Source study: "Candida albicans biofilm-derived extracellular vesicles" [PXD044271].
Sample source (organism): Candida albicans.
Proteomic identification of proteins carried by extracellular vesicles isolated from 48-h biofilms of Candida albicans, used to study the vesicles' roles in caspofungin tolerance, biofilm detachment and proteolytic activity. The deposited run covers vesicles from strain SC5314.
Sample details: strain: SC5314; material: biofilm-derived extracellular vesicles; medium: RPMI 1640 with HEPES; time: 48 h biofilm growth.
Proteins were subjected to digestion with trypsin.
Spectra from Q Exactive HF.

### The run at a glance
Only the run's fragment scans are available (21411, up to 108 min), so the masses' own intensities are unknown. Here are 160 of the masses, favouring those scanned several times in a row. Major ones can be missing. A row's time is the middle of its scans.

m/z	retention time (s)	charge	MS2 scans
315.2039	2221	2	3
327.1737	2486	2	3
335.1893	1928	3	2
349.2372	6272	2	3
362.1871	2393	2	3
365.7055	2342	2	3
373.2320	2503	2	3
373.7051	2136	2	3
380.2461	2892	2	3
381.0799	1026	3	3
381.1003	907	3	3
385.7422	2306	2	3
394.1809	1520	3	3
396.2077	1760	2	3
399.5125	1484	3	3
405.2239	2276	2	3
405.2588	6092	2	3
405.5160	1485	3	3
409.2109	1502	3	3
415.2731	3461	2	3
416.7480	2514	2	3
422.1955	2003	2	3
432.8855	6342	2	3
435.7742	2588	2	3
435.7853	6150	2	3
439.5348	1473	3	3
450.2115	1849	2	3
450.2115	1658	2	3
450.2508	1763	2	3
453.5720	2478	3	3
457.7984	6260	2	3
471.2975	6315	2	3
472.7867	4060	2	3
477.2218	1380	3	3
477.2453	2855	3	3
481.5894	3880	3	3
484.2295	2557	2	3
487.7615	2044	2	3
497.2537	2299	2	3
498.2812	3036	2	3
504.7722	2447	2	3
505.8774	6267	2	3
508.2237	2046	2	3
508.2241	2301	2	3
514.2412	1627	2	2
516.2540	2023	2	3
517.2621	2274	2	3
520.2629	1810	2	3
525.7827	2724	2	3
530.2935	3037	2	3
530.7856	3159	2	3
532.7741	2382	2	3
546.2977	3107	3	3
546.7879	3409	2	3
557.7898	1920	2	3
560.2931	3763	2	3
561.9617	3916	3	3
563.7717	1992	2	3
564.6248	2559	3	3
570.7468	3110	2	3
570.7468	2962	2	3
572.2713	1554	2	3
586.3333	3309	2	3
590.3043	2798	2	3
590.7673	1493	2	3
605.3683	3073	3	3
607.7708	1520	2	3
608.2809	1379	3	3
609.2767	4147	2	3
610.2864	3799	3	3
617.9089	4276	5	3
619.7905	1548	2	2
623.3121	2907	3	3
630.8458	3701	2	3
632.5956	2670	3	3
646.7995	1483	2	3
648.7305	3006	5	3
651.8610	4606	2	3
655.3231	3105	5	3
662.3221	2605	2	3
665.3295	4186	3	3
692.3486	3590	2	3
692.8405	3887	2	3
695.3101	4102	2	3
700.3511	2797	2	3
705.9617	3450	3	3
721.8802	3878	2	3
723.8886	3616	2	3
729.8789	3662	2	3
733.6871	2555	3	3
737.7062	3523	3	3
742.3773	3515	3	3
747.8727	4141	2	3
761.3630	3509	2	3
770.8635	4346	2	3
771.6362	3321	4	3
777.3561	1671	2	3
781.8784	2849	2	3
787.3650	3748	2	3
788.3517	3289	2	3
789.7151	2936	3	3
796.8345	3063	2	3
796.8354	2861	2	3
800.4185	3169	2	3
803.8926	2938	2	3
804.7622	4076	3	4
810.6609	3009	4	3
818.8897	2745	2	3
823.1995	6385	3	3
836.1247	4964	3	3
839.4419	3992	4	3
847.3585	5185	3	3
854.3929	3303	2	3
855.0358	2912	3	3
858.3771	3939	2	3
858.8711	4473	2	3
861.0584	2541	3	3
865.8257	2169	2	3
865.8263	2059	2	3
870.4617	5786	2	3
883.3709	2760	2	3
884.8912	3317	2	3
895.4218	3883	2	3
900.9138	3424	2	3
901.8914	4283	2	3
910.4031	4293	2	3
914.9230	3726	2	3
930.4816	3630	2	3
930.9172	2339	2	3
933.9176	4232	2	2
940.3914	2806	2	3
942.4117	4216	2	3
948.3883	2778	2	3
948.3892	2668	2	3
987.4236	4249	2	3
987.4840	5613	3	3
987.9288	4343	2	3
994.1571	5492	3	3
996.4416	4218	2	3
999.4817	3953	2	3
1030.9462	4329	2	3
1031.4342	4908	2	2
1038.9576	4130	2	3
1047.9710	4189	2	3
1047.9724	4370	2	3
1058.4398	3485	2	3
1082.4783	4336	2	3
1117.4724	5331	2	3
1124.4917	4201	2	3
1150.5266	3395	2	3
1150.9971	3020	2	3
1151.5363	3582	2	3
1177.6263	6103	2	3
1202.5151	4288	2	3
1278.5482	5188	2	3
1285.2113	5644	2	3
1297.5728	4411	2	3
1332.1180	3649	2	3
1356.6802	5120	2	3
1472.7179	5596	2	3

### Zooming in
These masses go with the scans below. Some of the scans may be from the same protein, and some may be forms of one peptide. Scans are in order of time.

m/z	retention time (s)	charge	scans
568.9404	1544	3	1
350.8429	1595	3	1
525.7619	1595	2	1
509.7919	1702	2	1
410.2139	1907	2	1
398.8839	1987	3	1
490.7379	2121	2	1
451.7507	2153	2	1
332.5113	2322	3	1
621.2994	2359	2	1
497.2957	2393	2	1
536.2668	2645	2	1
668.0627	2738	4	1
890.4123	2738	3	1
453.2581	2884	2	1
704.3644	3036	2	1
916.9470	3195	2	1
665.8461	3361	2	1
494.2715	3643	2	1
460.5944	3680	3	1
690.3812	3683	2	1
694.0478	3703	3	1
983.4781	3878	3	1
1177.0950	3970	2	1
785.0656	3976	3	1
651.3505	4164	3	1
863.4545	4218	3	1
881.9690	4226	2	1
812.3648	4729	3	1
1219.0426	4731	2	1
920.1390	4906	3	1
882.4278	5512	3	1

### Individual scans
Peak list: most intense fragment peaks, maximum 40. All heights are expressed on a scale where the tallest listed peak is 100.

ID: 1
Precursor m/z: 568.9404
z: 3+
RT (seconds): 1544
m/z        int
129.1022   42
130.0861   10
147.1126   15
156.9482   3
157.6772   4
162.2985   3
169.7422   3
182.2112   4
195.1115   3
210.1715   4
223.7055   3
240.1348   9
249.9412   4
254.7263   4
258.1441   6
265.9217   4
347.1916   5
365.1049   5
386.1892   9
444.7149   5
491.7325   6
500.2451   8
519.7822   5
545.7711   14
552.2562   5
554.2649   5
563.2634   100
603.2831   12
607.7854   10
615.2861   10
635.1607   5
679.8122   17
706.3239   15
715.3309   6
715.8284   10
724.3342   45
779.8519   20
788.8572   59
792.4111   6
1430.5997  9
Peptide call: KENQDRIDTEEAEK (0.99)
Identified fragments: 147.1126 [y1]; 347.1916 [y3]; 706.3239 [y6]; 545.7711 [y9++]; 603.2831 [y10++]; 724.3342 [y12++]; 788.8572 [y13++]; 258.1441 [b2]; 500.2451 [b4]; 386.1892 [b6++]; 615.2861 [b10++]; 679.8122 [b11++]; 715.3309 [b12++]; 779.8519 [b13++]; 129.1022 [y1-H2O]; 130.0861 [y1-NH3]; 715.8284 [y12-NH3++]; 240.1348 [b2-H2O]; 491.7325 [b8-NH3++]; 563.2634 [parent-NH3+++]

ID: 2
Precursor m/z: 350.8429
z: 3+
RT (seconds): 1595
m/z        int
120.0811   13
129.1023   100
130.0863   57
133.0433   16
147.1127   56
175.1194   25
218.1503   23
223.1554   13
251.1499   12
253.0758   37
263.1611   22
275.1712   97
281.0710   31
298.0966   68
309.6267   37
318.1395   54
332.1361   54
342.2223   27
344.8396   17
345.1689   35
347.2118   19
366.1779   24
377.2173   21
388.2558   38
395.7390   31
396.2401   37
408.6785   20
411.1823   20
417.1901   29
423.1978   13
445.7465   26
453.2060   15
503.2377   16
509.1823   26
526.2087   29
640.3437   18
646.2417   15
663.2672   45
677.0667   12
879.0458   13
Peptide call: C[+57.0215]HLDHLGAK (0.99)
Identified fragments: 147.1127 [y1]; 218.1503 [y2]; 275.1712 [y3]; 388.2558 [y4]; 263.1611 [y5++]; 640.3437 [y6]; 377.2173 [y7++]; 445.7465 [y8++]; 298.0966 [b2]; 411.1823 [b3]; 526.2087 [b4]; 663.2672 [b5]; 332.1361 [b5++]; 417.1901 [b7++]; 129.1023 [y1-H2O]; 130.0863 [y1-NH3]; 133.0433 [a1]; 344.8396 [parent-H2O+++]; 345.1689 [parent-NH3+++]; 223.1554 [int(HL-CO)]; 251.1499 [int(HL)]; 366.1779 [int(HLD)]; 423.1978 [int(DHLG)]; 503.2377 [int(HLDH)]

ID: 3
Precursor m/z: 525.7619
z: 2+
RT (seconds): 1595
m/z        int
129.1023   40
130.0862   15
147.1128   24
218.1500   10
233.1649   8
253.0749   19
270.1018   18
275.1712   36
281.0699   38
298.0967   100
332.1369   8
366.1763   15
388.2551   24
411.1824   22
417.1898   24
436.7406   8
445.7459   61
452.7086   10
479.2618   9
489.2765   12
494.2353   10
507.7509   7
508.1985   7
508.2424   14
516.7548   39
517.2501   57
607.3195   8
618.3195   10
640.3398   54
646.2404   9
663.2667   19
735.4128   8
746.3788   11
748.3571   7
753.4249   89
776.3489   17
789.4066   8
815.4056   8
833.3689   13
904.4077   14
The same neutral mass as scan 2, in a different charge state and at about the same time. Shared peaks include that scan's b5++, b7++, y1, y2, y3, y4, y6 and y8++.
Peptide call: C[+57.0215]HLDHLGAK (0.99)
Identified fragments: 147.1128 [y1]; 218.1500 [y2]; 275.1712 [y3]; 388.2551 [y4]; 640.3398 [y6]; 753.4249 [y7]; 445.7459 [y8++]; 298.0967 [b2]; 411.1824 [b3]; 663.2667 [b5]; 332.1369 [b5++]; 776.3489 [b6]; 833.3689 [b7]; 417.1898 [b7++]; 904.4077 [b8]; 452.7086 [b8++]; 129.1023 [y1-H2O]; 130.0862 [y1-NH3]; 735.4128 [y7-H2O]; 436.7406 [y8-H2O++]; 508.1985 [b4-H2O]; 270.1018 [a2]; 748.3571 [a6]; 516.7548 [parent-H2O++]; 517.2501 [parent-NH3++]; 366.1763 [int(HLD)]; 479.2618 [int(LDHL)]

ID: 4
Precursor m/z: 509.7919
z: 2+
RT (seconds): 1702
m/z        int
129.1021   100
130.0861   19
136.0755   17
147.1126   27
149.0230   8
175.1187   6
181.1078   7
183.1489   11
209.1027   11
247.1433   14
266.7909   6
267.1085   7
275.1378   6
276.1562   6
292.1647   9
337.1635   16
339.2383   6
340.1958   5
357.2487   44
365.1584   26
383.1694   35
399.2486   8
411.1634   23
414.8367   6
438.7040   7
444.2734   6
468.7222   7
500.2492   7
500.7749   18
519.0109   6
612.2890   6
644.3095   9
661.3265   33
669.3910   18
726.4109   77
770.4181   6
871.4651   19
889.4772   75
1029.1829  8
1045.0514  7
Peptide call: KYGPSQPLK picked at isotope +1 (0.99)
Identified fragments: 147.1126 [y1]; 357.2487 [y3]; 669.3910 [y6]; 726.4109 [y7]; 889.4772 [y8]; 292.1647 [b2]; 661.3265 [b6]; 871.4651 [b8]; 129.1021 [y1-H2O]; 130.0861 [y1-NH3]; 339.2383 [y3-H2O]; 275.1378 [b2-NH3]; 500.7749 [parent-NH3++]; 136.0755 [immonium Y]

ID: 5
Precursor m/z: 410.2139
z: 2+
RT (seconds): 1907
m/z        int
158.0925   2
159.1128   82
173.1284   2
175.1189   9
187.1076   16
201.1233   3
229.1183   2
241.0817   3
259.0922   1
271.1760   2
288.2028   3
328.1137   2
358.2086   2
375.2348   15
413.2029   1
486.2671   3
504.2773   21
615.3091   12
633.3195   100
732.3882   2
Peptide call: SVEESLR (0.99)
Identified fragments: 175.1189 [y1]; 288.2028 [y2]; 375.2348 [y3]; 504.2773 [y4]; 633.3195 [y5]; 732.3882 [y6]; 187.1076 [b2]; 158.0925 [y1-NH3]; 271.1760 [y2-NH3]; 358.2086 [y3-NH3]; 486.2671 [y4-H2O]; 615.3091 [y5-H2O]; 159.1128 [a2]; 173.1284 [int(SL-CO)]; 201.1233 [int(SL)]; 229.1183 [int(VE)]; 241.0817 [int(EE-H2O)]; 259.0922 [int(EE)]

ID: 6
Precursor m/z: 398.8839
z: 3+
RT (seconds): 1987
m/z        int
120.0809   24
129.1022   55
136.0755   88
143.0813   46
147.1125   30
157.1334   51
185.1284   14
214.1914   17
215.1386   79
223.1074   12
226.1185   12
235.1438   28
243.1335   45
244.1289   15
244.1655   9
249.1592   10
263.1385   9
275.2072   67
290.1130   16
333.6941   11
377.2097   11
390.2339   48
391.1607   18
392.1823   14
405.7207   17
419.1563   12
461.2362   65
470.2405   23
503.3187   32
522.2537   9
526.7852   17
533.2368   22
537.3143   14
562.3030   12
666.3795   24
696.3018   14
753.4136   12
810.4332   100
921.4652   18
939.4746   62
Peptide call: AAIEGSYIDKK (0.99)
Identified fragments: 147.1125 [y1]; 275.2072 [y2]; 390.2339 [y3]; 503.3187 [y4]; 666.3795 [y5]; 333.6941 [y5++]; 753.4136 [y6]; 377.2097 [y6++]; 810.4332 [y7]; 405.7207 [y7++]; 939.4746 [y8]; 470.2405 [y8++]; 526.7852 [y9++]; 562.3030 [y10++]; 143.0813 [b2]; 129.1022 [y1-H2O]; 921.4652 [y8-H2O]; 461.2362 [y8-H2O++]; 157.1334 [int(AI-CO)]; 185.1284 [int(AI)]; 215.1386 [int(IE-CO)]; 243.1335 [int(IE)]; 244.1289 [int(DK)]; 392.1823 [int(YID)]; 136.0755 [immonium Y]

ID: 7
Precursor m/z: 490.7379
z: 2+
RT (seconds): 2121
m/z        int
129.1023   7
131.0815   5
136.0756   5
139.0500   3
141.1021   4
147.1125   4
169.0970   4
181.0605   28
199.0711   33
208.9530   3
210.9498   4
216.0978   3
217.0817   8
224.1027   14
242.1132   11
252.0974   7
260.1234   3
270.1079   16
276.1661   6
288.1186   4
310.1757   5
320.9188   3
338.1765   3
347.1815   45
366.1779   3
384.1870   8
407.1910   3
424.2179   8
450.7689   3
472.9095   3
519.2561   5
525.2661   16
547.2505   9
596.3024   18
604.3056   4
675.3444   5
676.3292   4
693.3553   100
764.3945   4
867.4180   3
Peptide call: [+42.0106]-SSAPATNYK (0.99)
Identified fragments: 147.1125 [y1]; 310.1757 [y2]; 424.2179 [y3]; 525.2661 [y4]; 596.3024 [y5]; 693.3553 [y6]; 347.1815 [y6++]; 764.3945 [y7]; 217.0817 [b2]; 288.1186 [b3]; 129.1023 [y1-H2O]; 407.1910 [y3-NH3]; 675.3444 [y6-H2O]; 676.3292 [y6-NH3]; 338.1765 [y6-H2O++]; 199.0711 [b2-H2O]; 270.1079 [b3-H2O]; 260.1234 [a3]; 141.1021 [int(AP-CO)]; 169.0970 [int(AP)]; 216.0978 [int(TN)]; 384.1870 [int(PATN)]; 547.2505 [int(PATNY)]; 136.0756 [immonium Y]

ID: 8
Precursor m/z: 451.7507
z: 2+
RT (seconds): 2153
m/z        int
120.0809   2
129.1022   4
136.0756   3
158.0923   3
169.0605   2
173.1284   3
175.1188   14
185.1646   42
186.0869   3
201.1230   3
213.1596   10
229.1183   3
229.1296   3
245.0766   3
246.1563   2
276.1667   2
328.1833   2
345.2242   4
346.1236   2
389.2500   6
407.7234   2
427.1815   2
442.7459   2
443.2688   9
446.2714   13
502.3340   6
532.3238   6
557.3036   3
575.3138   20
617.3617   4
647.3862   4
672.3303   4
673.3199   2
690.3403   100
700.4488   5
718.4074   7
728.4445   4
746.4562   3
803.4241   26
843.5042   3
Peptide call: VLDETVAR (0.99)
Identified fragments: 175.1188 [y1]; 246.1563 [y2]; 345.2242 [y3]; 446.2714 [y4]; 575.3138 [y5]; 690.3403 [y6]; 803.4241 [y7]; 213.1596 [b2]; 328.1833 [b3]; 158.0923 [y1-NH3]; 229.1296 [y2-NH3]; 557.3036 [y5-H2O]; 672.3303 [y6-H2O]; 673.3199 [y6-NH3]; 185.1646 [a2]; 442.7459 [parent-H2O++]; 173.1284 [int(TV-CO)]; 201.1230 [int(TV)]; 229.1183 [int(LD)]; 245.0766 [int(DE)]; 346.1236 [int(DET)]

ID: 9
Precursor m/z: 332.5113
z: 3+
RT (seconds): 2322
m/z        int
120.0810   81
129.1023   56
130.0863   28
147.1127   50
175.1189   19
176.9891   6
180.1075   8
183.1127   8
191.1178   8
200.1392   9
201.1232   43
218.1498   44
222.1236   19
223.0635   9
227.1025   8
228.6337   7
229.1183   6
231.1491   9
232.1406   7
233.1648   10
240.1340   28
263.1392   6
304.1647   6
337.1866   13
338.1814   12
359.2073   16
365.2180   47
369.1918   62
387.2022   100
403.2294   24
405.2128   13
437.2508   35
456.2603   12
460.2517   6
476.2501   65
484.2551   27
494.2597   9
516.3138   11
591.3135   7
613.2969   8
Peptide call: EKFPEFAK (0.99)
Identified fragments: 147.1127 [y1]; 218.1498 [y2]; 365.2180 [y3]; 183.1127 [y3++]; 494.2597 [y4]; 591.3135 [y5]; 405.2128 [b3]; 129.1023 [y1-H2O]; 130.0863 [y1-NH3]; 200.1392 [y2-H2O]; 201.1232 [y2-NH3]; 476.2501 [y4-H2O]; 240.1340 [b2-H2O]; 387.2022 [b3-H2O]; 484.2551 [b4-H2O]; 613.2969 [b5-H2O]; 227.1025 [int(PE)]; 120.0810 [immonium F]

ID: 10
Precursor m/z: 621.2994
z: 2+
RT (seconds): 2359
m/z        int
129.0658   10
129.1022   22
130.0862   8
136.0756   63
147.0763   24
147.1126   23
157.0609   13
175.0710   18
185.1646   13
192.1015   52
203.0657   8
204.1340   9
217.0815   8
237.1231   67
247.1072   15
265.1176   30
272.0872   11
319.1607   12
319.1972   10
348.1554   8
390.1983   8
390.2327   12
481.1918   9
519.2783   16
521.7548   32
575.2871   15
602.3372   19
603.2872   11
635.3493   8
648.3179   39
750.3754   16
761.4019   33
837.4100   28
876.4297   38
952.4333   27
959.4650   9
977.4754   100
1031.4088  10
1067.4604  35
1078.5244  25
Peptide call: YTTDIEEATAK (0.99)
Identified fragments: 147.1126 [y1]; 319.1972 [y3]; 390.2327 [y4]; 519.2783 [y5]; 648.3179 [y6]; 761.4019 [y7]; 876.4297 [y8]; 977.4754 [y9]; 1078.5244 [y10]; 265.1176 [b2]; 481.1918 [b4]; 129.1022 [y1-H2O]; 130.0862 [y1-NH3]; 959.4650 [y9-H2O]; 247.1072 [b2-H2O]; 348.1554 [b3-H2O]; 237.1231 [a2]; 217.0815 [int(TD)]; 136.0756 [immonium Y]

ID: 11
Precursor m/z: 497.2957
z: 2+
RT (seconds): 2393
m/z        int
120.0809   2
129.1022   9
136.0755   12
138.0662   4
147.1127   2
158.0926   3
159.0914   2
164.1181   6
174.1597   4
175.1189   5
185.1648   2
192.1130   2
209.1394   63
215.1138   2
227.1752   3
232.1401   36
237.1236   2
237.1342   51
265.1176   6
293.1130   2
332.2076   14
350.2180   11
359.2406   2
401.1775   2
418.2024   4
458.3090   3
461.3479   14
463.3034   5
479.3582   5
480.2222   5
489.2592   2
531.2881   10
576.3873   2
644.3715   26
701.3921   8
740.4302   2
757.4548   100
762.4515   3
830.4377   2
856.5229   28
Peptide call: HVILLADGR (0.99)
Identified fragments: 175.1189 [y1]; 232.1401 [y2]; 418.2024 [y4]; 531.2881 [y5]; 644.3715 [y6]; 757.4548 [y7]; 856.5229 [y8]; 237.1342 [b2]; 350.2180 [b3]; 463.3034 [b4]; 576.3873 [b5]; 762.4515 [b7]; 158.0926 [y1-NH3]; 215.1138 [y2-NH3]; 401.1775 [y4-NH3]; 740.4302 [y7-NH3]; 332.2076 [b3-H2O]; 209.1394 [a2]; 227.1752 [int(IL)]

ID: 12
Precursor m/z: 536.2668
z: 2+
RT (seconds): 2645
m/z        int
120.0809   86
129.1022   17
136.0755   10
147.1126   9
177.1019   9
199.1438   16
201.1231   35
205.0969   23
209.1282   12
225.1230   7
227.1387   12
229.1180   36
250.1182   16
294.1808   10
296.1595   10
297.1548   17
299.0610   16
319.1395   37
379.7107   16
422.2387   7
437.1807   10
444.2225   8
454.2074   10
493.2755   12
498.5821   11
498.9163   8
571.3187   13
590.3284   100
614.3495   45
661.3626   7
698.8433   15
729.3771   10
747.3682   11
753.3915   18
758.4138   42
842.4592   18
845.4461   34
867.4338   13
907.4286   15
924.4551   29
Peptide call: FGNYPAQFK (0.99)
Identified fragments: 147.1126 [y1]; 294.1808 [y2]; 422.2387 [y3]; 493.2755 [y4]; 590.3284 [y5]; 753.3915 [y6]; 867.4338 [y7]; 924.4551 [y8]; 205.0969 [b2]; 319.1395 [b3]; 129.1022 [y1-H2O]; 907.4286 [y8-NH3]; 177.1019 [a2]; 297.1548 [int(PAQ)]; 444.2225 [int(PAQF)]; 120.0809 [immonium F]; 136.0755 [immonium Y]

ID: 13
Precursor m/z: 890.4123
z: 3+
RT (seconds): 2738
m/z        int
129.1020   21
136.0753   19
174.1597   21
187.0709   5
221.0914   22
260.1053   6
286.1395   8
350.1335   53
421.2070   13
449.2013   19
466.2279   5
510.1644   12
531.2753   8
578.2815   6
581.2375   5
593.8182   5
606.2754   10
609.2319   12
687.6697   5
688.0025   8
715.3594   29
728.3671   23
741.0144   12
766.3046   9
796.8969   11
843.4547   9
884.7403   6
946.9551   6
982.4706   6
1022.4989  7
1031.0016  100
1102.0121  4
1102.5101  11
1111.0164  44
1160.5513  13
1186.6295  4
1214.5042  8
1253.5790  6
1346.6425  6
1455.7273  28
Peptide call: YGEVC[+57.0215]PANWHPGDETIKPSPEASK (0.99)
Identified fragments: 531.2753 [y5]; 715.3594 [y7]; 843.4547 [y8]; 1186.6295 [y11]; 593.8182 [y11++]; 1455.7273 [y14]; 728.3671 [y14++]; 796.8969 [y15++]; 946.9551 [y17++]; 982.4706 [y18++]; 1031.0016 [y19++]; 1111.0164 [y20++]; 1160.5513 [y21++]; 1253.5790 [y23++]; 221.0914 [b2]; 350.1335 [b3]; 449.2013 [b4]; 609.2319 [b5]; 1214.5042 [b10]; 129.1020 [y1-H2O]; 1102.0121 [y20-H2O++]; 1102.5101 [y20-NH3++]; 421.2070 [a4]; 581.2375 [a5]; 884.7403 [parent-NH3+++]; 187.0709 [int(GE)]; 260.1053 [int(VC[+57.0215])]; 286.1395 [int(GEV)]; 606.2754 [int(PANWH)]; 136.0753 [immonium Y]

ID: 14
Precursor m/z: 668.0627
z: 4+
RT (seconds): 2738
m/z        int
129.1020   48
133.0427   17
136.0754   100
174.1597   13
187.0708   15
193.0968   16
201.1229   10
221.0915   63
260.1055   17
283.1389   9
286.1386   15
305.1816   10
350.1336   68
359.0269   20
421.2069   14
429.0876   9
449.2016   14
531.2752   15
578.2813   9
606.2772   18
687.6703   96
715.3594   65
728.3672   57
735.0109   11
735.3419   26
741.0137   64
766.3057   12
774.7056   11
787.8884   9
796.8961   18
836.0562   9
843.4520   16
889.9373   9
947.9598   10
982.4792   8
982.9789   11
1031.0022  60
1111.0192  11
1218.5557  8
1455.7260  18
Same neutral mass as scan 13, at another charge and at about the same time. Shared peaks include scan 13's y7, y8, y14, y14++, y15++, y18++, y19++ and y20++.
Peptide call: YGEVC[+57.0215]PANWHPGDETIKPSPEASK (0.99)
Identified fragments: 305.1816 [y3]; 531.2752 [y5]; 715.3594 [y7]; 843.4520 [y8]; 1455.7260 [y14]; 728.3672 [y14++]; 796.8961 [y15++]; 889.9373 [y16++]; 982.4792 [y18++]; 1031.0022 [y19++]; 687.6703 [y19+++]; 1111.0192 [y20++]; 741.0137 [y20+++]; 836.0562 [y23+++]; 221.0915 [b2]; 350.1336 [b3]; 449.2016 [b4]; 1218.5557 [b22++]; 129.1020 [y1-H2O]; 787.8884 [y15-H2O++]; 193.0968 [a2]; 421.2069 [a4]; 187.0708 [int(GE)]; 260.1055 [int(VC[+57.0215])]; 283.1389 [int(PAN)]; 286.1386 [int(GEV)]; 606.2772 [int(PANWH)]; 133.0427 [immonium C(cam)]; 136.0754 [immonium Y]; 982.9789 [y18++ 13C]

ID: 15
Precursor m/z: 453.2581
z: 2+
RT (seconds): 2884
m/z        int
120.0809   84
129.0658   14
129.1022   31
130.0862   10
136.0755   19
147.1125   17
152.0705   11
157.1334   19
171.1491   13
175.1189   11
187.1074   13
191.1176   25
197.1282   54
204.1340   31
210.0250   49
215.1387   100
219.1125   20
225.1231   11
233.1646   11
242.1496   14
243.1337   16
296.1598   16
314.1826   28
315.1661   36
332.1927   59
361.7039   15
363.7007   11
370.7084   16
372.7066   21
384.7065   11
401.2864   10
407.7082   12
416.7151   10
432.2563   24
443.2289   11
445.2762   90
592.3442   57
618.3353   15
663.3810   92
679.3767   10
Peptide call: EIAFIQGK (0.99)
Identified fragments: 147.1125 [y1]; 204.1340 [y2]; 332.1927 [y3]; 445.2762 [y4]; 592.3442 [y5]; 663.3810 [y6]; 243.1337 [b2]; 129.1022 [y1-H2O]; 130.0862 [y1-NH3]; 187.1074 [y2-NH3]; 314.1826 [y3-H2O]; 315.1661 [y3-NH3]; 225.1231 [b2-H2O]; 296.1598 [b3-H2O]; 443.2289 [b4-H2O]; 215.1387 [a2]; 191.1176 [int(AF-CO)]; 219.1125 [int(AF)]; 242.1496 [int(IQ)]; 120.0809 [immonium F]

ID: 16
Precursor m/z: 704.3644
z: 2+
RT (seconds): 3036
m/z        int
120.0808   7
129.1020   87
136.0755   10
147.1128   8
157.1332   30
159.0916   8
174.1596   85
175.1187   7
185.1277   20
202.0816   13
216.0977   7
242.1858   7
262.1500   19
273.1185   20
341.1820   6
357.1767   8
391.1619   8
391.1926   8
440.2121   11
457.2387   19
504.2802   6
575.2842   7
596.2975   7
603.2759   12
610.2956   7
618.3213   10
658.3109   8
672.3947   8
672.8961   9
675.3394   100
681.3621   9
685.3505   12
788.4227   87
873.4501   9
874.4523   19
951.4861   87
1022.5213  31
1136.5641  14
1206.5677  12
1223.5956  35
Peptide call: ALSNAYIGNLESR (0.99)
Identified fragments: 175.1187 [y1]; 262.1500 [y2]; 391.1926 [y3]; 504.2802 [y4]; 618.3213 [y5]; 675.3394 [y6]; 788.4227 [y7]; 951.4861 [y8]; 1022.5213 [y9]; 1136.5641 [y10]; 1223.5956 [y11]; 185.1277 [b2]; 457.2387 [b5]; 658.3109 [y6-NH3]; 1206.5677 [y11-NH3]; 440.2121 [b5-NH3]; 603.2759 [b6-NH3]; 157.1332 [a2]; 202.0816 [int(SN)]; 273.1185 [int(SNA)]; 357.1767 [int(NLE)]; 136.0755 [immonium Y]

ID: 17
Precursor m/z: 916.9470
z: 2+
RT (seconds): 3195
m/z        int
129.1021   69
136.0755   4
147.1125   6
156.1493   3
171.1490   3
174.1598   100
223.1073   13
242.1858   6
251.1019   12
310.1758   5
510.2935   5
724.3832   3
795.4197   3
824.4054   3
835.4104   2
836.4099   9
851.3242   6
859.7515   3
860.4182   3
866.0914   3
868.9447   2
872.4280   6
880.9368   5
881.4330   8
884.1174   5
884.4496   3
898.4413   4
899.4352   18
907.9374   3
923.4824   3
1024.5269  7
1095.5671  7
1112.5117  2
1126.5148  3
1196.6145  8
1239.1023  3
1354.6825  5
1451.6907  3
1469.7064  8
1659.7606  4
Peptide call: SYIDGTTATQADVTVYK (0.99)
Identified fragments: 147.1125 [y1]; 310.1758 [y2]; 510.2935 [y4]; 724.3832 [y6]; 795.4197 [y7]; 923.4824 [y8]; 1024.5269 [y9]; 1095.5671 [y10]; 1196.6145 [y11]; 1354.6825 [y13]; 1469.7064 [y14]; 251.1019 [b2]; 129.1021 [y1-H2O]; 1451.6907 [y14-H2O]; 223.1073 [a2]; 907.9374 [parent-H2O++]; 136.0755 [immonium Y]

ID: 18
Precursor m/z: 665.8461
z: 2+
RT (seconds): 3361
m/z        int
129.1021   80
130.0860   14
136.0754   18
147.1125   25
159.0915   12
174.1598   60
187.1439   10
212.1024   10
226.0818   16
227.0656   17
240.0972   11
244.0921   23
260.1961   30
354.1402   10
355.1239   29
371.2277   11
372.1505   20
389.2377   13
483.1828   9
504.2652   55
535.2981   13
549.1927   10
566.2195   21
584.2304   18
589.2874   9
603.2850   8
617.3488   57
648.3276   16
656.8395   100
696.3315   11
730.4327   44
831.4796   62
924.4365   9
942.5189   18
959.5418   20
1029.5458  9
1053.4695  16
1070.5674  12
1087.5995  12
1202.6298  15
Peptide call: QDQQTLIDELK (0.99)
Identified fragments: 147.1125 [y1]; 260.1961 [y2]; 389.2377 [y3]; 504.2652 [y4]; 617.3488 [y5]; 730.4327 [y6]; 831.4796 [y7]; 959.5418 [y8]; 1087.5995 [y9]; 1202.6298 [y10]; 244.0921 [b2]; 372.1505 [b3]; 129.1021 [y1-H2O]; 130.0860 [y1-NH3]; 371.2277 [y3-H2O]; 942.5189 [y8-NH3]; 1070.5674 [y9-NH3]; 535.2981 [y9-H2O++]; 226.0818 [b2-H2O]; 227.0656 [b2-NH3]; 354.1402 [b3-H2O]; 355.1239 [b3-NH3]; 483.1828 [b4-NH3]; 584.2304 [b5-NH3]; 696.3315 [b6-H2O]; 924.4365 [b8-H2O]; 656.8395 [parent-H2O++]

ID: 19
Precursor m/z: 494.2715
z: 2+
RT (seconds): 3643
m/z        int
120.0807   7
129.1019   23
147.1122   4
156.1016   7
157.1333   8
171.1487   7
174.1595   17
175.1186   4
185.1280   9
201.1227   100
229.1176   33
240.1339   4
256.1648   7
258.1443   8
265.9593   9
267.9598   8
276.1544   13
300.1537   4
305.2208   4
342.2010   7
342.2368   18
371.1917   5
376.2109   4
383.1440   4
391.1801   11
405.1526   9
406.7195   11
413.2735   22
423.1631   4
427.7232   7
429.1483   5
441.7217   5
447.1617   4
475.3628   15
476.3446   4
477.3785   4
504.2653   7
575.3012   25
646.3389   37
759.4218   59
Peptide call: DILAAIDEK (0.99)
Identified fragments: 147.1122 [y1]; 276.1544 [y2]; 391.1801 [y3]; 504.2653 [y4]; 575.3012 [y5]; 646.3389 [y6]; 759.4218 [y7]; 229.1176 [b2]; 342.2010 [b3]; 129.1019 [y1-H2O]; 258.1443 [y2-H2O]; 201.1227 [a2]; 157.1333 [int(LA-CO)]; 185.1280 [int(LA)]; 256.1648 [int(LAA)]; 300.1537 [int(AID)]; 371.1917 [int(AAID)]

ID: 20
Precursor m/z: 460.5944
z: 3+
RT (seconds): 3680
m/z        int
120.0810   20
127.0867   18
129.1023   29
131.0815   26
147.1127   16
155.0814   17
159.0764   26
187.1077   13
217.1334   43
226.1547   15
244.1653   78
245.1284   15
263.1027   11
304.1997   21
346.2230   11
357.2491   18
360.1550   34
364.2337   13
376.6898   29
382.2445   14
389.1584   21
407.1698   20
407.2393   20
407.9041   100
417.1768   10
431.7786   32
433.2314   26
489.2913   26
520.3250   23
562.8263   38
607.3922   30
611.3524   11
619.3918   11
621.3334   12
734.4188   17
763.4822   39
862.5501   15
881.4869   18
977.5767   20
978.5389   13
Peptide call: TGPFDVGVHLLPK (0.99)
Identified fragments: 147.1127 [y1]; 244.1653 [y2]; 357.2491 [y3]; 607.3922 [y5]; 304.1997 [y5++]; 763.4822 [y7]; 382.2445 [y7++]; 862.5501 [y8]; 431.7786 [y8++]; 977.5767 [y9]; 489.2913 [y9++]; 562.8263 [y10++]; 611.3524 [y11++]; 407.9041 [y11+++]; 159.0764 [b2]; 129.1023 [y1-H2O]; 226.1547 [y2-H2O]; 131.0815 [a2]; 127.0867 [int(GP-CO)]; 155.0814 [int(GP)]; 217.1334 [int(PF-CO)]; 245.1284 [int(PF)]; 263.1027 [int(FD)]; 360.1550 [int(PFD)]; 364.2337 [int(HLL)]; 407.2393 [int(GVHL)]; 417.1768 [int(GPFD)]; 120.0810 [immonium F]

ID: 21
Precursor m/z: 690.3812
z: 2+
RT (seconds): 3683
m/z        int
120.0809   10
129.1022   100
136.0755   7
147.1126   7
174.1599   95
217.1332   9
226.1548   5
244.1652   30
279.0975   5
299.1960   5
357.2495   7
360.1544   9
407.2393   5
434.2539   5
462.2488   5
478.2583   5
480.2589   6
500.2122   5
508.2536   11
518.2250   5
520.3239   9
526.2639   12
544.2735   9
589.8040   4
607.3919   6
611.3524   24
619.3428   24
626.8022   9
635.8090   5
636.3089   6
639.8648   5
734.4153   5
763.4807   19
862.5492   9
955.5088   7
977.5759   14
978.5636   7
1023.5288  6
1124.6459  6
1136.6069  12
Same neutral mass as scan 20, in a different charge state and at about the same time. The peaks in common include scan 20's y1, y2, y3, y5, y7, y8, y9 and y11++.
Peptide call: TGPFDVGVHLLPK (0.90)
Identified fragments: 147.1126 [y1]; 244.1652 [y2]; 357.2495 [y3]; 607.3919 [y5]; 763.4807 [y7]; 862.5492 [y8]; 977.5759 [y9]; 1124.6459 [y10]; 611.3524 [y11++]; 639.8648 [y12++]; 518.2250 [b5]; 1023.5288 [b10]; 1136.6069 [b11]; 129.1022 [y1-H2O]; 226.1548 [y2-H2O]; 500.2122 [b5-H2O]; 360.1544 [int(PFD)]; 407.2393 [int(GVHL)]; 120.0809 [immonium F]

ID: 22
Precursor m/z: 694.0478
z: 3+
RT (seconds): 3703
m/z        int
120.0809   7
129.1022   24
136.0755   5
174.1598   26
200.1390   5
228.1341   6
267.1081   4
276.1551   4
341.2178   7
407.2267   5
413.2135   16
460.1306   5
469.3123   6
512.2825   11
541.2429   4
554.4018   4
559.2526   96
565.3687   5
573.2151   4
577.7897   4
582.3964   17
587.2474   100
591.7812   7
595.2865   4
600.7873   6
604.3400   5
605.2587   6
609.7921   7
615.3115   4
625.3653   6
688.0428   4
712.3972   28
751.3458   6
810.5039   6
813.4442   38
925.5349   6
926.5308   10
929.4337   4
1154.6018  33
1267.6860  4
Peptide call: KLNLILDDGGDLTSLVHEK (0.99)
Identified fragments: 276.1551 [y2]; 413.2135 [y3]; 512.2825 [y4]; 625.3653 [y5]; 712.3972 [y6]; 813.4442 [y7]; 407.2267 [y7++]; 926.5308 [y8]; 469.3123 [b4]; 582.3964 [b5]; 810.5039 [b7]; 925.5349 [b8]; 1154.6018 [b11]; 1267.6860 [b12]; 129.1022 [y1-H2O]; 565.3687 [b5-NH3]; 554.4018 [a5]; 688.0428 [parent-H2O+++]; 341.2178 [int(LNL)]

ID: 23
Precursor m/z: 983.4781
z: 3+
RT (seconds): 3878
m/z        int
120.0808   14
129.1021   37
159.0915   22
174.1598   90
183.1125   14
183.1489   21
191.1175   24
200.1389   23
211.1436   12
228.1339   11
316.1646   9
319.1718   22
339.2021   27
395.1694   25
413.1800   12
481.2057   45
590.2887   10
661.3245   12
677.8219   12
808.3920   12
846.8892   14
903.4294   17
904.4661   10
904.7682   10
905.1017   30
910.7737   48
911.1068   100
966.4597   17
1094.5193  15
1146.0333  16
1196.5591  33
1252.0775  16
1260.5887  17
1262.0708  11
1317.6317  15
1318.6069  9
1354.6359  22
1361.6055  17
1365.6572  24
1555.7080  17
Peptide call: AFPLQTNLEEIHGGSPYGAGTFAGVDGSR (0.99)
Identified fragments: 319.1718 [y3]; 590.2887 [y6]; 661.3245 [y7]; 808.3920 [y8]; 966.4597 [y10]; 1094.5193 [y12]; 1354.6359 [y14]; 677.8219 [y14++]; 1555.7080 [y17]; 846.8892 [y18++]; 903.4294 [y19++]; 1146.0333 [y23++]; 1196.5591 [y24++]; 1260.5887 [y25++]; 1365.6572 [y27++]; 910.7737 [y27+++]; 316.1646 [b3]; 1252.0775 [y25-NH3++]; 191.1175 [a2]; 228.1339 [int(AGV)]; 339.2021 [int(PLQ)]; 120.0808 [immonium F]; 911.1068 [y27+++ 13C]

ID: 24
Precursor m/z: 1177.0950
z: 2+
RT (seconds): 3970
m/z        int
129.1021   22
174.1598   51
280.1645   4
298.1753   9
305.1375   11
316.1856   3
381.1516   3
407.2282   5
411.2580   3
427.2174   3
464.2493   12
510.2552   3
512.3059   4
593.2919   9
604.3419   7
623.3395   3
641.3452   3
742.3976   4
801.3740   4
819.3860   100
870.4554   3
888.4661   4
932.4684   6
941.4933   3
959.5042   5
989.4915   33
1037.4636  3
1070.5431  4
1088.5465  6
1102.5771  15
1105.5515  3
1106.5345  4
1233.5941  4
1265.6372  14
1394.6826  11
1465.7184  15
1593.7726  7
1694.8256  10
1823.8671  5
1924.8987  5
Peptide call: LTTLTETQAEYLGIPEEGPYK (0.99)
Identified fragments: 407.2282 [y3]; 464.2493 [y4]; 593.2919 [y5]; 819.3860 [y7]; 932.4684 [y8]; 989.4915 [y9]; 1102.5771 [y10]; 1265.6372 [y11]; 1394.6826 [y12]; 1465.7184 [y13]; 1593.7726 [y14]; 1694.8256 [y15]; 1823.8671 [y16]; 1924.8987 [y17]; 316.1856 [b3]; 888.4661 [b8]; 959.5042 [b9]; 1088.5465 [b10]; 129.1021 [y1-H2O]; 801.3740 [y7-H2O]; 298.1753 [b3-H2O]; 411.2580 [b4-H2O]; 512.3059 [b5-H2O]; 641.3452 [b6-H2O]; 742.3976 [b7-H2O]; 870.4554 [b8-H2O]; 941.4933 [b9-H2O]; 1070.5431 [b10-H2O]; 1233.5941 [b11-H2O]

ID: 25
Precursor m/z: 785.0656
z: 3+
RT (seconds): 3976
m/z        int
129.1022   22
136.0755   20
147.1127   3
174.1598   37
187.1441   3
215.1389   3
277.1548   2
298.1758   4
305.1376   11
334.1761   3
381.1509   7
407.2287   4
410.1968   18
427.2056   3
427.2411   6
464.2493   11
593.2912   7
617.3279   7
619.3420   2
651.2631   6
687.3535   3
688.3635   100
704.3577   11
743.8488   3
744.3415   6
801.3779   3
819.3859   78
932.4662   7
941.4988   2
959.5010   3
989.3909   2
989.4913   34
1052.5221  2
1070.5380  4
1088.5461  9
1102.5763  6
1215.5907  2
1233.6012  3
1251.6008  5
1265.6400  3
Same neutral mass as scan 24, at another charge and at about the same time. The peaks in common include scan 24's y3, y4, y5, y7, y8, y9, y10 and y11.
Peptide call: LTTLTETQAEYLGIPEEGPYK (0.99)
Identified fragments: 147.1127 [y1]; 407.2287 [y3]; 464.2493 [y4]; 593.2912 [y5]; 819.3859 [y7]; 410.1968 [y7++]; 932.4662 [y8]; 989.4913 [y9]; 1102.5763 [y10]; 1265.6400 [y11]; 215.1389 [b2]; 959.5010 [b9]; 1088.5461 [b10]; 1251.6008 [b11]; 129.1022 [y1-H2O]; 801.3779 [y7-H2O]; 298.1758 [b3-H2O]; 941.4988 [b9-H2O]; 1070.5380 [b10-H2O]; 1233.6012 [b11-H2O]; 187.1441 [a2]; 277.1548 [int(YL)]; 334.1761 [int(YLG)]; 136.0755 [immonium Y]

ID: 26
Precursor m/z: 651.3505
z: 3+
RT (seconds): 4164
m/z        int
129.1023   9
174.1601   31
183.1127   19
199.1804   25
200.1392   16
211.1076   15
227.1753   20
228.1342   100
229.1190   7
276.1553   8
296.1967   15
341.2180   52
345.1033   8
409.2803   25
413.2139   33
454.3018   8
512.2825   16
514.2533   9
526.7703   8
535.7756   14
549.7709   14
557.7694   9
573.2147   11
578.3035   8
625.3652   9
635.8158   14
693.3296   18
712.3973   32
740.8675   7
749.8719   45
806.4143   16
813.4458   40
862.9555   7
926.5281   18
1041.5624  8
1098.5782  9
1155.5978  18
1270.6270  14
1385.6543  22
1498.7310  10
Against scan 22, this peptide measures about 128.09 Da lighter. Shared peaks include that scan's y2, y3, y4, y5, y6, y7 and y8. Moved by the same mass: that scan's b4 to 341.2180 (b3 here), b5 to 454.3018 (b4 here).
Peptide call: LNLILDDGGDLTSLVHEK (0.99)
Identified fragments: 276.1553 [y2]; 413.2139 [y3]; 512.2825 [y4]; 625.3652 [y5]; 712.3973 [y6]; 813.4458 [y7]; 926.5281 [y8]; 1041.5624 [y9]; 1098.5782 [y10]; 1155.5978 [y11]; 578.3035 [y11++]; 1270.6270 [y12]; 635.8158 [y12++]; 1385.6543 [y13]; 693.3296 [y13++]; 1498.7310 [y14]; 749.8719 [y14++]; 806.4143 [y15++]; 862.9555 [y16++]; 228.1342 [b2]; 341.2180 [b3]; 454.3018 [b4]; 129.1023 [y1-H2O]; 740.8675 [y14-H2O++]; 211.1076 [b2-NH3]; 200.1392 [a2]; 199.1804 [int(LI-CO)]; 227.1753 [int(LI)]; 229.1190 [int(LD)]; 345.1033 [int(DDGG)]

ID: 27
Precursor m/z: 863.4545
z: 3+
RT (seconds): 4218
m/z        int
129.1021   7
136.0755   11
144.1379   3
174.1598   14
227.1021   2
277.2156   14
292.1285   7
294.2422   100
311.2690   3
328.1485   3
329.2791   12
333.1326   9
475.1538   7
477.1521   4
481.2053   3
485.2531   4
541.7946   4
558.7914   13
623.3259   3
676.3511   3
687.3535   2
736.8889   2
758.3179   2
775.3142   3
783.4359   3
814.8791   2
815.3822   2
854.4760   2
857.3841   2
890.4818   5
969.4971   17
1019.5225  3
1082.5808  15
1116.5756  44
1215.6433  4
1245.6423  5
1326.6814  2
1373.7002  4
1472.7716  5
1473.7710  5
Peptide call: KGIEAAGGVADIYQVPETLSDDVLK (0.90)
Identified fragments: 676.3511 [y6]; 890.4818 [y8]; 1019.5225 [y9]; 1116.5756 [y10]; 558.7914 [y10++]; 1215.6433 [y11]; 783.4359 [b9]; 854.4760 [b10]; 969.4971 [b11]; 485.2531 [b11++]; 1082.5808 [b12]; 541.7946 [b12++]; 1245.6423 [b13]; 623.3259 [b13++]; 1373.7002 [b14]; 687.3535 [b14++]; 1472.7716 [b15]; 736.8889 [b15++]; 129.1021 [y1-H2O]; 1326.6814 [y12-NH3]; 227.1021 [int(PE)]; 292.1285 [int(YQ)]; 328.1485 [int(PET)]; 136.0755 [immonium Y]; 1473.7710 [b15 13C]

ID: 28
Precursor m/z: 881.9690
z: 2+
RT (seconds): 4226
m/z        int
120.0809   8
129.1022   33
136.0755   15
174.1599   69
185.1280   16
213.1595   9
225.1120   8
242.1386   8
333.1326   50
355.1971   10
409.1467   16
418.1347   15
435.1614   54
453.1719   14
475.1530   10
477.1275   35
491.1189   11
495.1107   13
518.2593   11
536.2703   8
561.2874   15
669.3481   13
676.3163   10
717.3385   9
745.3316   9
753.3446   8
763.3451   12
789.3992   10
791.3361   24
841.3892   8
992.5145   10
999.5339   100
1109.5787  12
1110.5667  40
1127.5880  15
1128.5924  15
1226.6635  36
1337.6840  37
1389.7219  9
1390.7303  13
Peptide call: LASTYVQPILDDIEGK picked at isotope +1 (0.99)
Identified fragments: 561.2874 [y5]; 676.3163 [y6]; 789.3992 [y7]; 999.5339 [y9]; 1127.5880 [y10]; 1226.6635 [y11]; 1389.7219 [y12]; 185.1280 [b2]; 536.2703 [b5]; 129.1022 [y1-H2O]; 1109.5787 [y10-H2O]; 1110.5667 [y10-NH3]; 355.1971 [b4-H2O]; 518.2593 [b5-H2O]; 136.0755 [immonium Y]; 1128.5924 [y10 13C]; 1390.7303 [y12 13C]

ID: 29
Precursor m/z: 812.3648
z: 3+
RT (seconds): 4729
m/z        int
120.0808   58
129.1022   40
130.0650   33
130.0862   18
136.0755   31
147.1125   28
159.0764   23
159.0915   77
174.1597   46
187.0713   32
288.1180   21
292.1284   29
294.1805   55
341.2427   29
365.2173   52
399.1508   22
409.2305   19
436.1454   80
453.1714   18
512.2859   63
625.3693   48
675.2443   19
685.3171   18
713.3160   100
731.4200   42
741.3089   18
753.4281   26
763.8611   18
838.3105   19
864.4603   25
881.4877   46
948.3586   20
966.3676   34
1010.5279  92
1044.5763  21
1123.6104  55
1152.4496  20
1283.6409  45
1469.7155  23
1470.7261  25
Peptide call: GETEEEYQWC[+57.0215]IEQQLFAFK (0.99)
Identified fragments: 147.1125 [y1]; 294.1805 [y2]; 365.2173 [y3]; 512.2859 [y4]; 625.3693 [y5]; 753.4281 [y6]; 881.4877 [y7]; 1010.5279 [y8]; 1123.6104 [y9]; 1283.6409 [y10]; 1469.7155 [y11]; 187.0713 [b2]; 288.1180 [b3]; 675.2443 [b6]; 838.3105 [b7]; 966.3676 [b8]; 1152.4496 [b9]; 129.1022 [y1-H2O]; 130.0862 [y1-NH3]; 864.4603 [y7-NH3]; 399.1508 [b4-H2O]; 948.3586 [b8-H2O]; 159.0764 [a2]; 292.1284 [int(YQ)]; 120.0808 [immonium F]; 136.0755 [immonium Y]; 159.0915 [immonium W]; 1470.7261 [y11 13C]

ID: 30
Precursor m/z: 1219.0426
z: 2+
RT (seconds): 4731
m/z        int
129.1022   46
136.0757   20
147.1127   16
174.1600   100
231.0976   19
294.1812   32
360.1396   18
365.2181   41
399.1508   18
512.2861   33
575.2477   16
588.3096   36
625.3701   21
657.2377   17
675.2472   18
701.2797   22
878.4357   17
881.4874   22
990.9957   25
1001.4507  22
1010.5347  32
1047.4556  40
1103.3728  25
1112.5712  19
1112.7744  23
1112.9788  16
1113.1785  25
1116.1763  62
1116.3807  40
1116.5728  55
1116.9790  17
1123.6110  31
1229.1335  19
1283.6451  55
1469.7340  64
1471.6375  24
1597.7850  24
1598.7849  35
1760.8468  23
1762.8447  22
Peptide call: GETEEEYQWC[+57.0215]IEQQLFAFK picked at isotope +2 (0.90)
Identified fragments: 147.1127 [y1]; 294.1812 [y2]; 365.2181 [y3]; 512.2861 [y4]; 625.3701 [y5]; 881.4874 [y7]; 1010.5347 [y8]; 1123.6110 [y9]; 1283.6451 [y10]; 1469.7340 [y11]; 1597.7850 [y12]; 1760.8468 [y13]; 675.2472 [b6]; 129.1022 [y1-H2O]; 1001.4507 [y15-NH3++]; 399.1508 [b4-H2O]; 657.2377 [b6-H2O]; 231.0976 [int(ET)]; 360.1396 [int(ETE)]; 136.0757 [immonium Y]; 1598.7849 [y12 13C]

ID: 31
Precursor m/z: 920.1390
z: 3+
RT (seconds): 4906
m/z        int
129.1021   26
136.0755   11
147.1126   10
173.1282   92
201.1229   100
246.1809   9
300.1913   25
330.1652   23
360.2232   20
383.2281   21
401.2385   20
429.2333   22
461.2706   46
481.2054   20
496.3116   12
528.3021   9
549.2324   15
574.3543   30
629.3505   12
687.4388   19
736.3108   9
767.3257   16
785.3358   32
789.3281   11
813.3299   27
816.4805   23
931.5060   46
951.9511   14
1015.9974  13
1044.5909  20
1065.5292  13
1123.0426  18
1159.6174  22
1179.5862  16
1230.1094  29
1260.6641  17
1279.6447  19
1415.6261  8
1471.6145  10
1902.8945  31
Peptide call: SIVTLDVKPWDDETDLDELLTNVK (0.99)
Identified fragments: 147.1126 [y1]; 246.1809 [y2]; 360.2232 [y3]; 461.2706 [y4]; 574.3543 [y5]; 687.4388 [y6]; 816.4805 [y7]; 931.5060 [y8]; 1044.5909 [y9]; 1159.6174 [y10]; 1260.6641 [y11]; 1902.8945 [y16]; 951.9511 [y16++]; 1015.9974 [y17++]; 1065.5292 [y18++]; 1123.0426 [y19++]; 1179.5862 [y20++]; 1230.1094 [y21++]; 1279.6447 [y22++]; 201.1229 [b2]; 300.1913 [b3]; 401.2385 [b4]; 629.3505 [b6]; 129.1021 [y1-H2O]; 383.2281 [b4-H2O]; 496.3116 [b5-H2O]; 173.1282 [a2]; 330.1652 [int(TLD)]; 429.2333 [int(VTLD)]

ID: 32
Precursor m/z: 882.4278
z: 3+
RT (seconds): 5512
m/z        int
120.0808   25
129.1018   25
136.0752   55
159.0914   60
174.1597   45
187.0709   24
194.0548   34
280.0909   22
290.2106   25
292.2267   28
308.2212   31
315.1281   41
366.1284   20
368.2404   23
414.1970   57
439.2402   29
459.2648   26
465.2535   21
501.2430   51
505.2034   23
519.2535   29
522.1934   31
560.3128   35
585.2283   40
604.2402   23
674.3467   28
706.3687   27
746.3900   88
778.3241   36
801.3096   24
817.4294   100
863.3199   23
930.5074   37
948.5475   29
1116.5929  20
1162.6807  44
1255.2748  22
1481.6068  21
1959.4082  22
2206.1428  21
Peptide call: DAQVLFASTDSEYTWLAWTNVAR picked at isotope +1 (0.90)
Identified fragments: 459.2648 [y4]; 560.3128 [y5]; 746.3900 [y6]; 817.4294 [y7]; 930.5074 [y8]; 1116.5929 [y9]; 187.0709 [b2]; 315.1281 [b3]; 414.1970 [b4]; 674.3467 [b6]; 501.2430 [int(WTNV)]; 120.0808 [immonium F]; 136.0752 [immonium Y]; 159.0914 [immonium W]

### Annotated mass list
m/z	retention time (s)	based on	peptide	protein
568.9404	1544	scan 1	KENQDRIDTEEAEK	EIS1
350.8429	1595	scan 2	C[+57.0215]HLDHLGAK	SAH1
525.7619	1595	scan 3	C[+57.0215]HLDHLGAK	SAH1
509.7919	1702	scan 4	KYGPSQPLK picked at isotope +1	SAH1
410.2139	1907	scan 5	SVEESLR	TSA1B
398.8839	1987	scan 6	AAIEGSYIDKK	orf19.4149.1
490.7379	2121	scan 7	[+42.0106]-SSAPATNYK	SAH1
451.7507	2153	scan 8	VLDETVAR	SAH1
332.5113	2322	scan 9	EKFPEFAK	SAH1
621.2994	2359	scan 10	YTTDIEEATAK	EIS1
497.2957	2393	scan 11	HVILLADGR	SAH1
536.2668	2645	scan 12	FGNYPAQFK	PST3
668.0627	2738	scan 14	YGEVC[+57.0215]PANWHPGDETIKPSPEASK	TSA1B
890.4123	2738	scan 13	YGEVC[+57.0215]PANWHPGDETIKPSPEASK	TSA1B
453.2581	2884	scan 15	EIAFIQGK	PST3
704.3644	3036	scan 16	ALSNAYIGNLESR	COX5
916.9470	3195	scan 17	SYIDGTTATQADVTVYK	EFB1
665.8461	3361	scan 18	QDQQTLIDELK	COX5
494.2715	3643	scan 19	DILAAIDEK	EIS1
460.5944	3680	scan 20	TGPFDVGVHLLPK	SAH1
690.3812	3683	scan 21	TGPFDVGVHLLPK	SAH1
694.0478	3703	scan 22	KLNLILDDGGDLTSLVHEK	SAH1
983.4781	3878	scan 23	AFPLQTNLEEIHGGSPYGAGTFAGVDGSR	PST3
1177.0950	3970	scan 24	LTTLTETQAEYLGIPEEGPYK	SAH1
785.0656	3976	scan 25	LTTLTETQAEYLGIPEEGPYK	SAH1
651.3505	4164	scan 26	LNLILDDGGDLTSLVHEK	SAH1
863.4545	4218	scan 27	KGIEAAGGVADIYQVPETLSDDVLK	PST3
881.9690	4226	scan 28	LASTYVQPILDDIEGK picked at isotope +1	EIS1
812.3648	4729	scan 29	GETEEEYQWC[+57.0215]IEQQLFAFK	SAH1
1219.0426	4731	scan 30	GETEEEYQWC[+57.0215]IEQQLFAFK picked at isotope +2	SAH1
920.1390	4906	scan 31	SIVTLDVKPWDDETDLDELLTNVK	EFB1
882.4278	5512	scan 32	DAQVLFASTDSEYTWLAWTNVAR picked at isotope +1	TSA1B

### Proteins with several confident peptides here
- Scans 1, 10, 19 and 28: 4 peptides of Eisosome protein 1 (EIS1, A0A1D8PJ10). These scans cover residues 317-332, 431-444, 522-532 and 585-593 of its 816 residues.
- Scans 2, 3, 4, 7, 8, 9, 11, 20, 21, 22, 24, 25, 26, 29 and 30: 11 peptides of Adenosylhomocysteinase (SAH1, P83783). These scans cover residues 2-10, 40-48, 106-124, 128-146, 339-347 and 386-444 of its 450 residues.
- Scans 5, 13, 14 and 32: 3 peptides of Peroxiredoxin TSA1-B (TSA1B, P0CU34). These scans cover residues 66-88, 148-154 and 165-188 of its 196 residues.
- Scans 12, 15, 23 and 27: 4 peptides of NAD(P)H quinone oxidoreductase PST3 (PST3, A0A1D8PT02). These scans cover residues 25-49, 81-89, 148-176 and 184-191 of its 199 residues.
- Scans 16 and 18: 2 peptides of Cytochrome c oxidase subunit Va (COX5, Q5APK5). These scans cover residues 39-51 and 58-68 of its 165 residues.
- Scans 17 and 31: 2 peptides of Translation elongation factor 1 subunit beta (EFB1, A0A1D8PM35). These scans cover residues 23-39 and 128-151 of its 213 residues.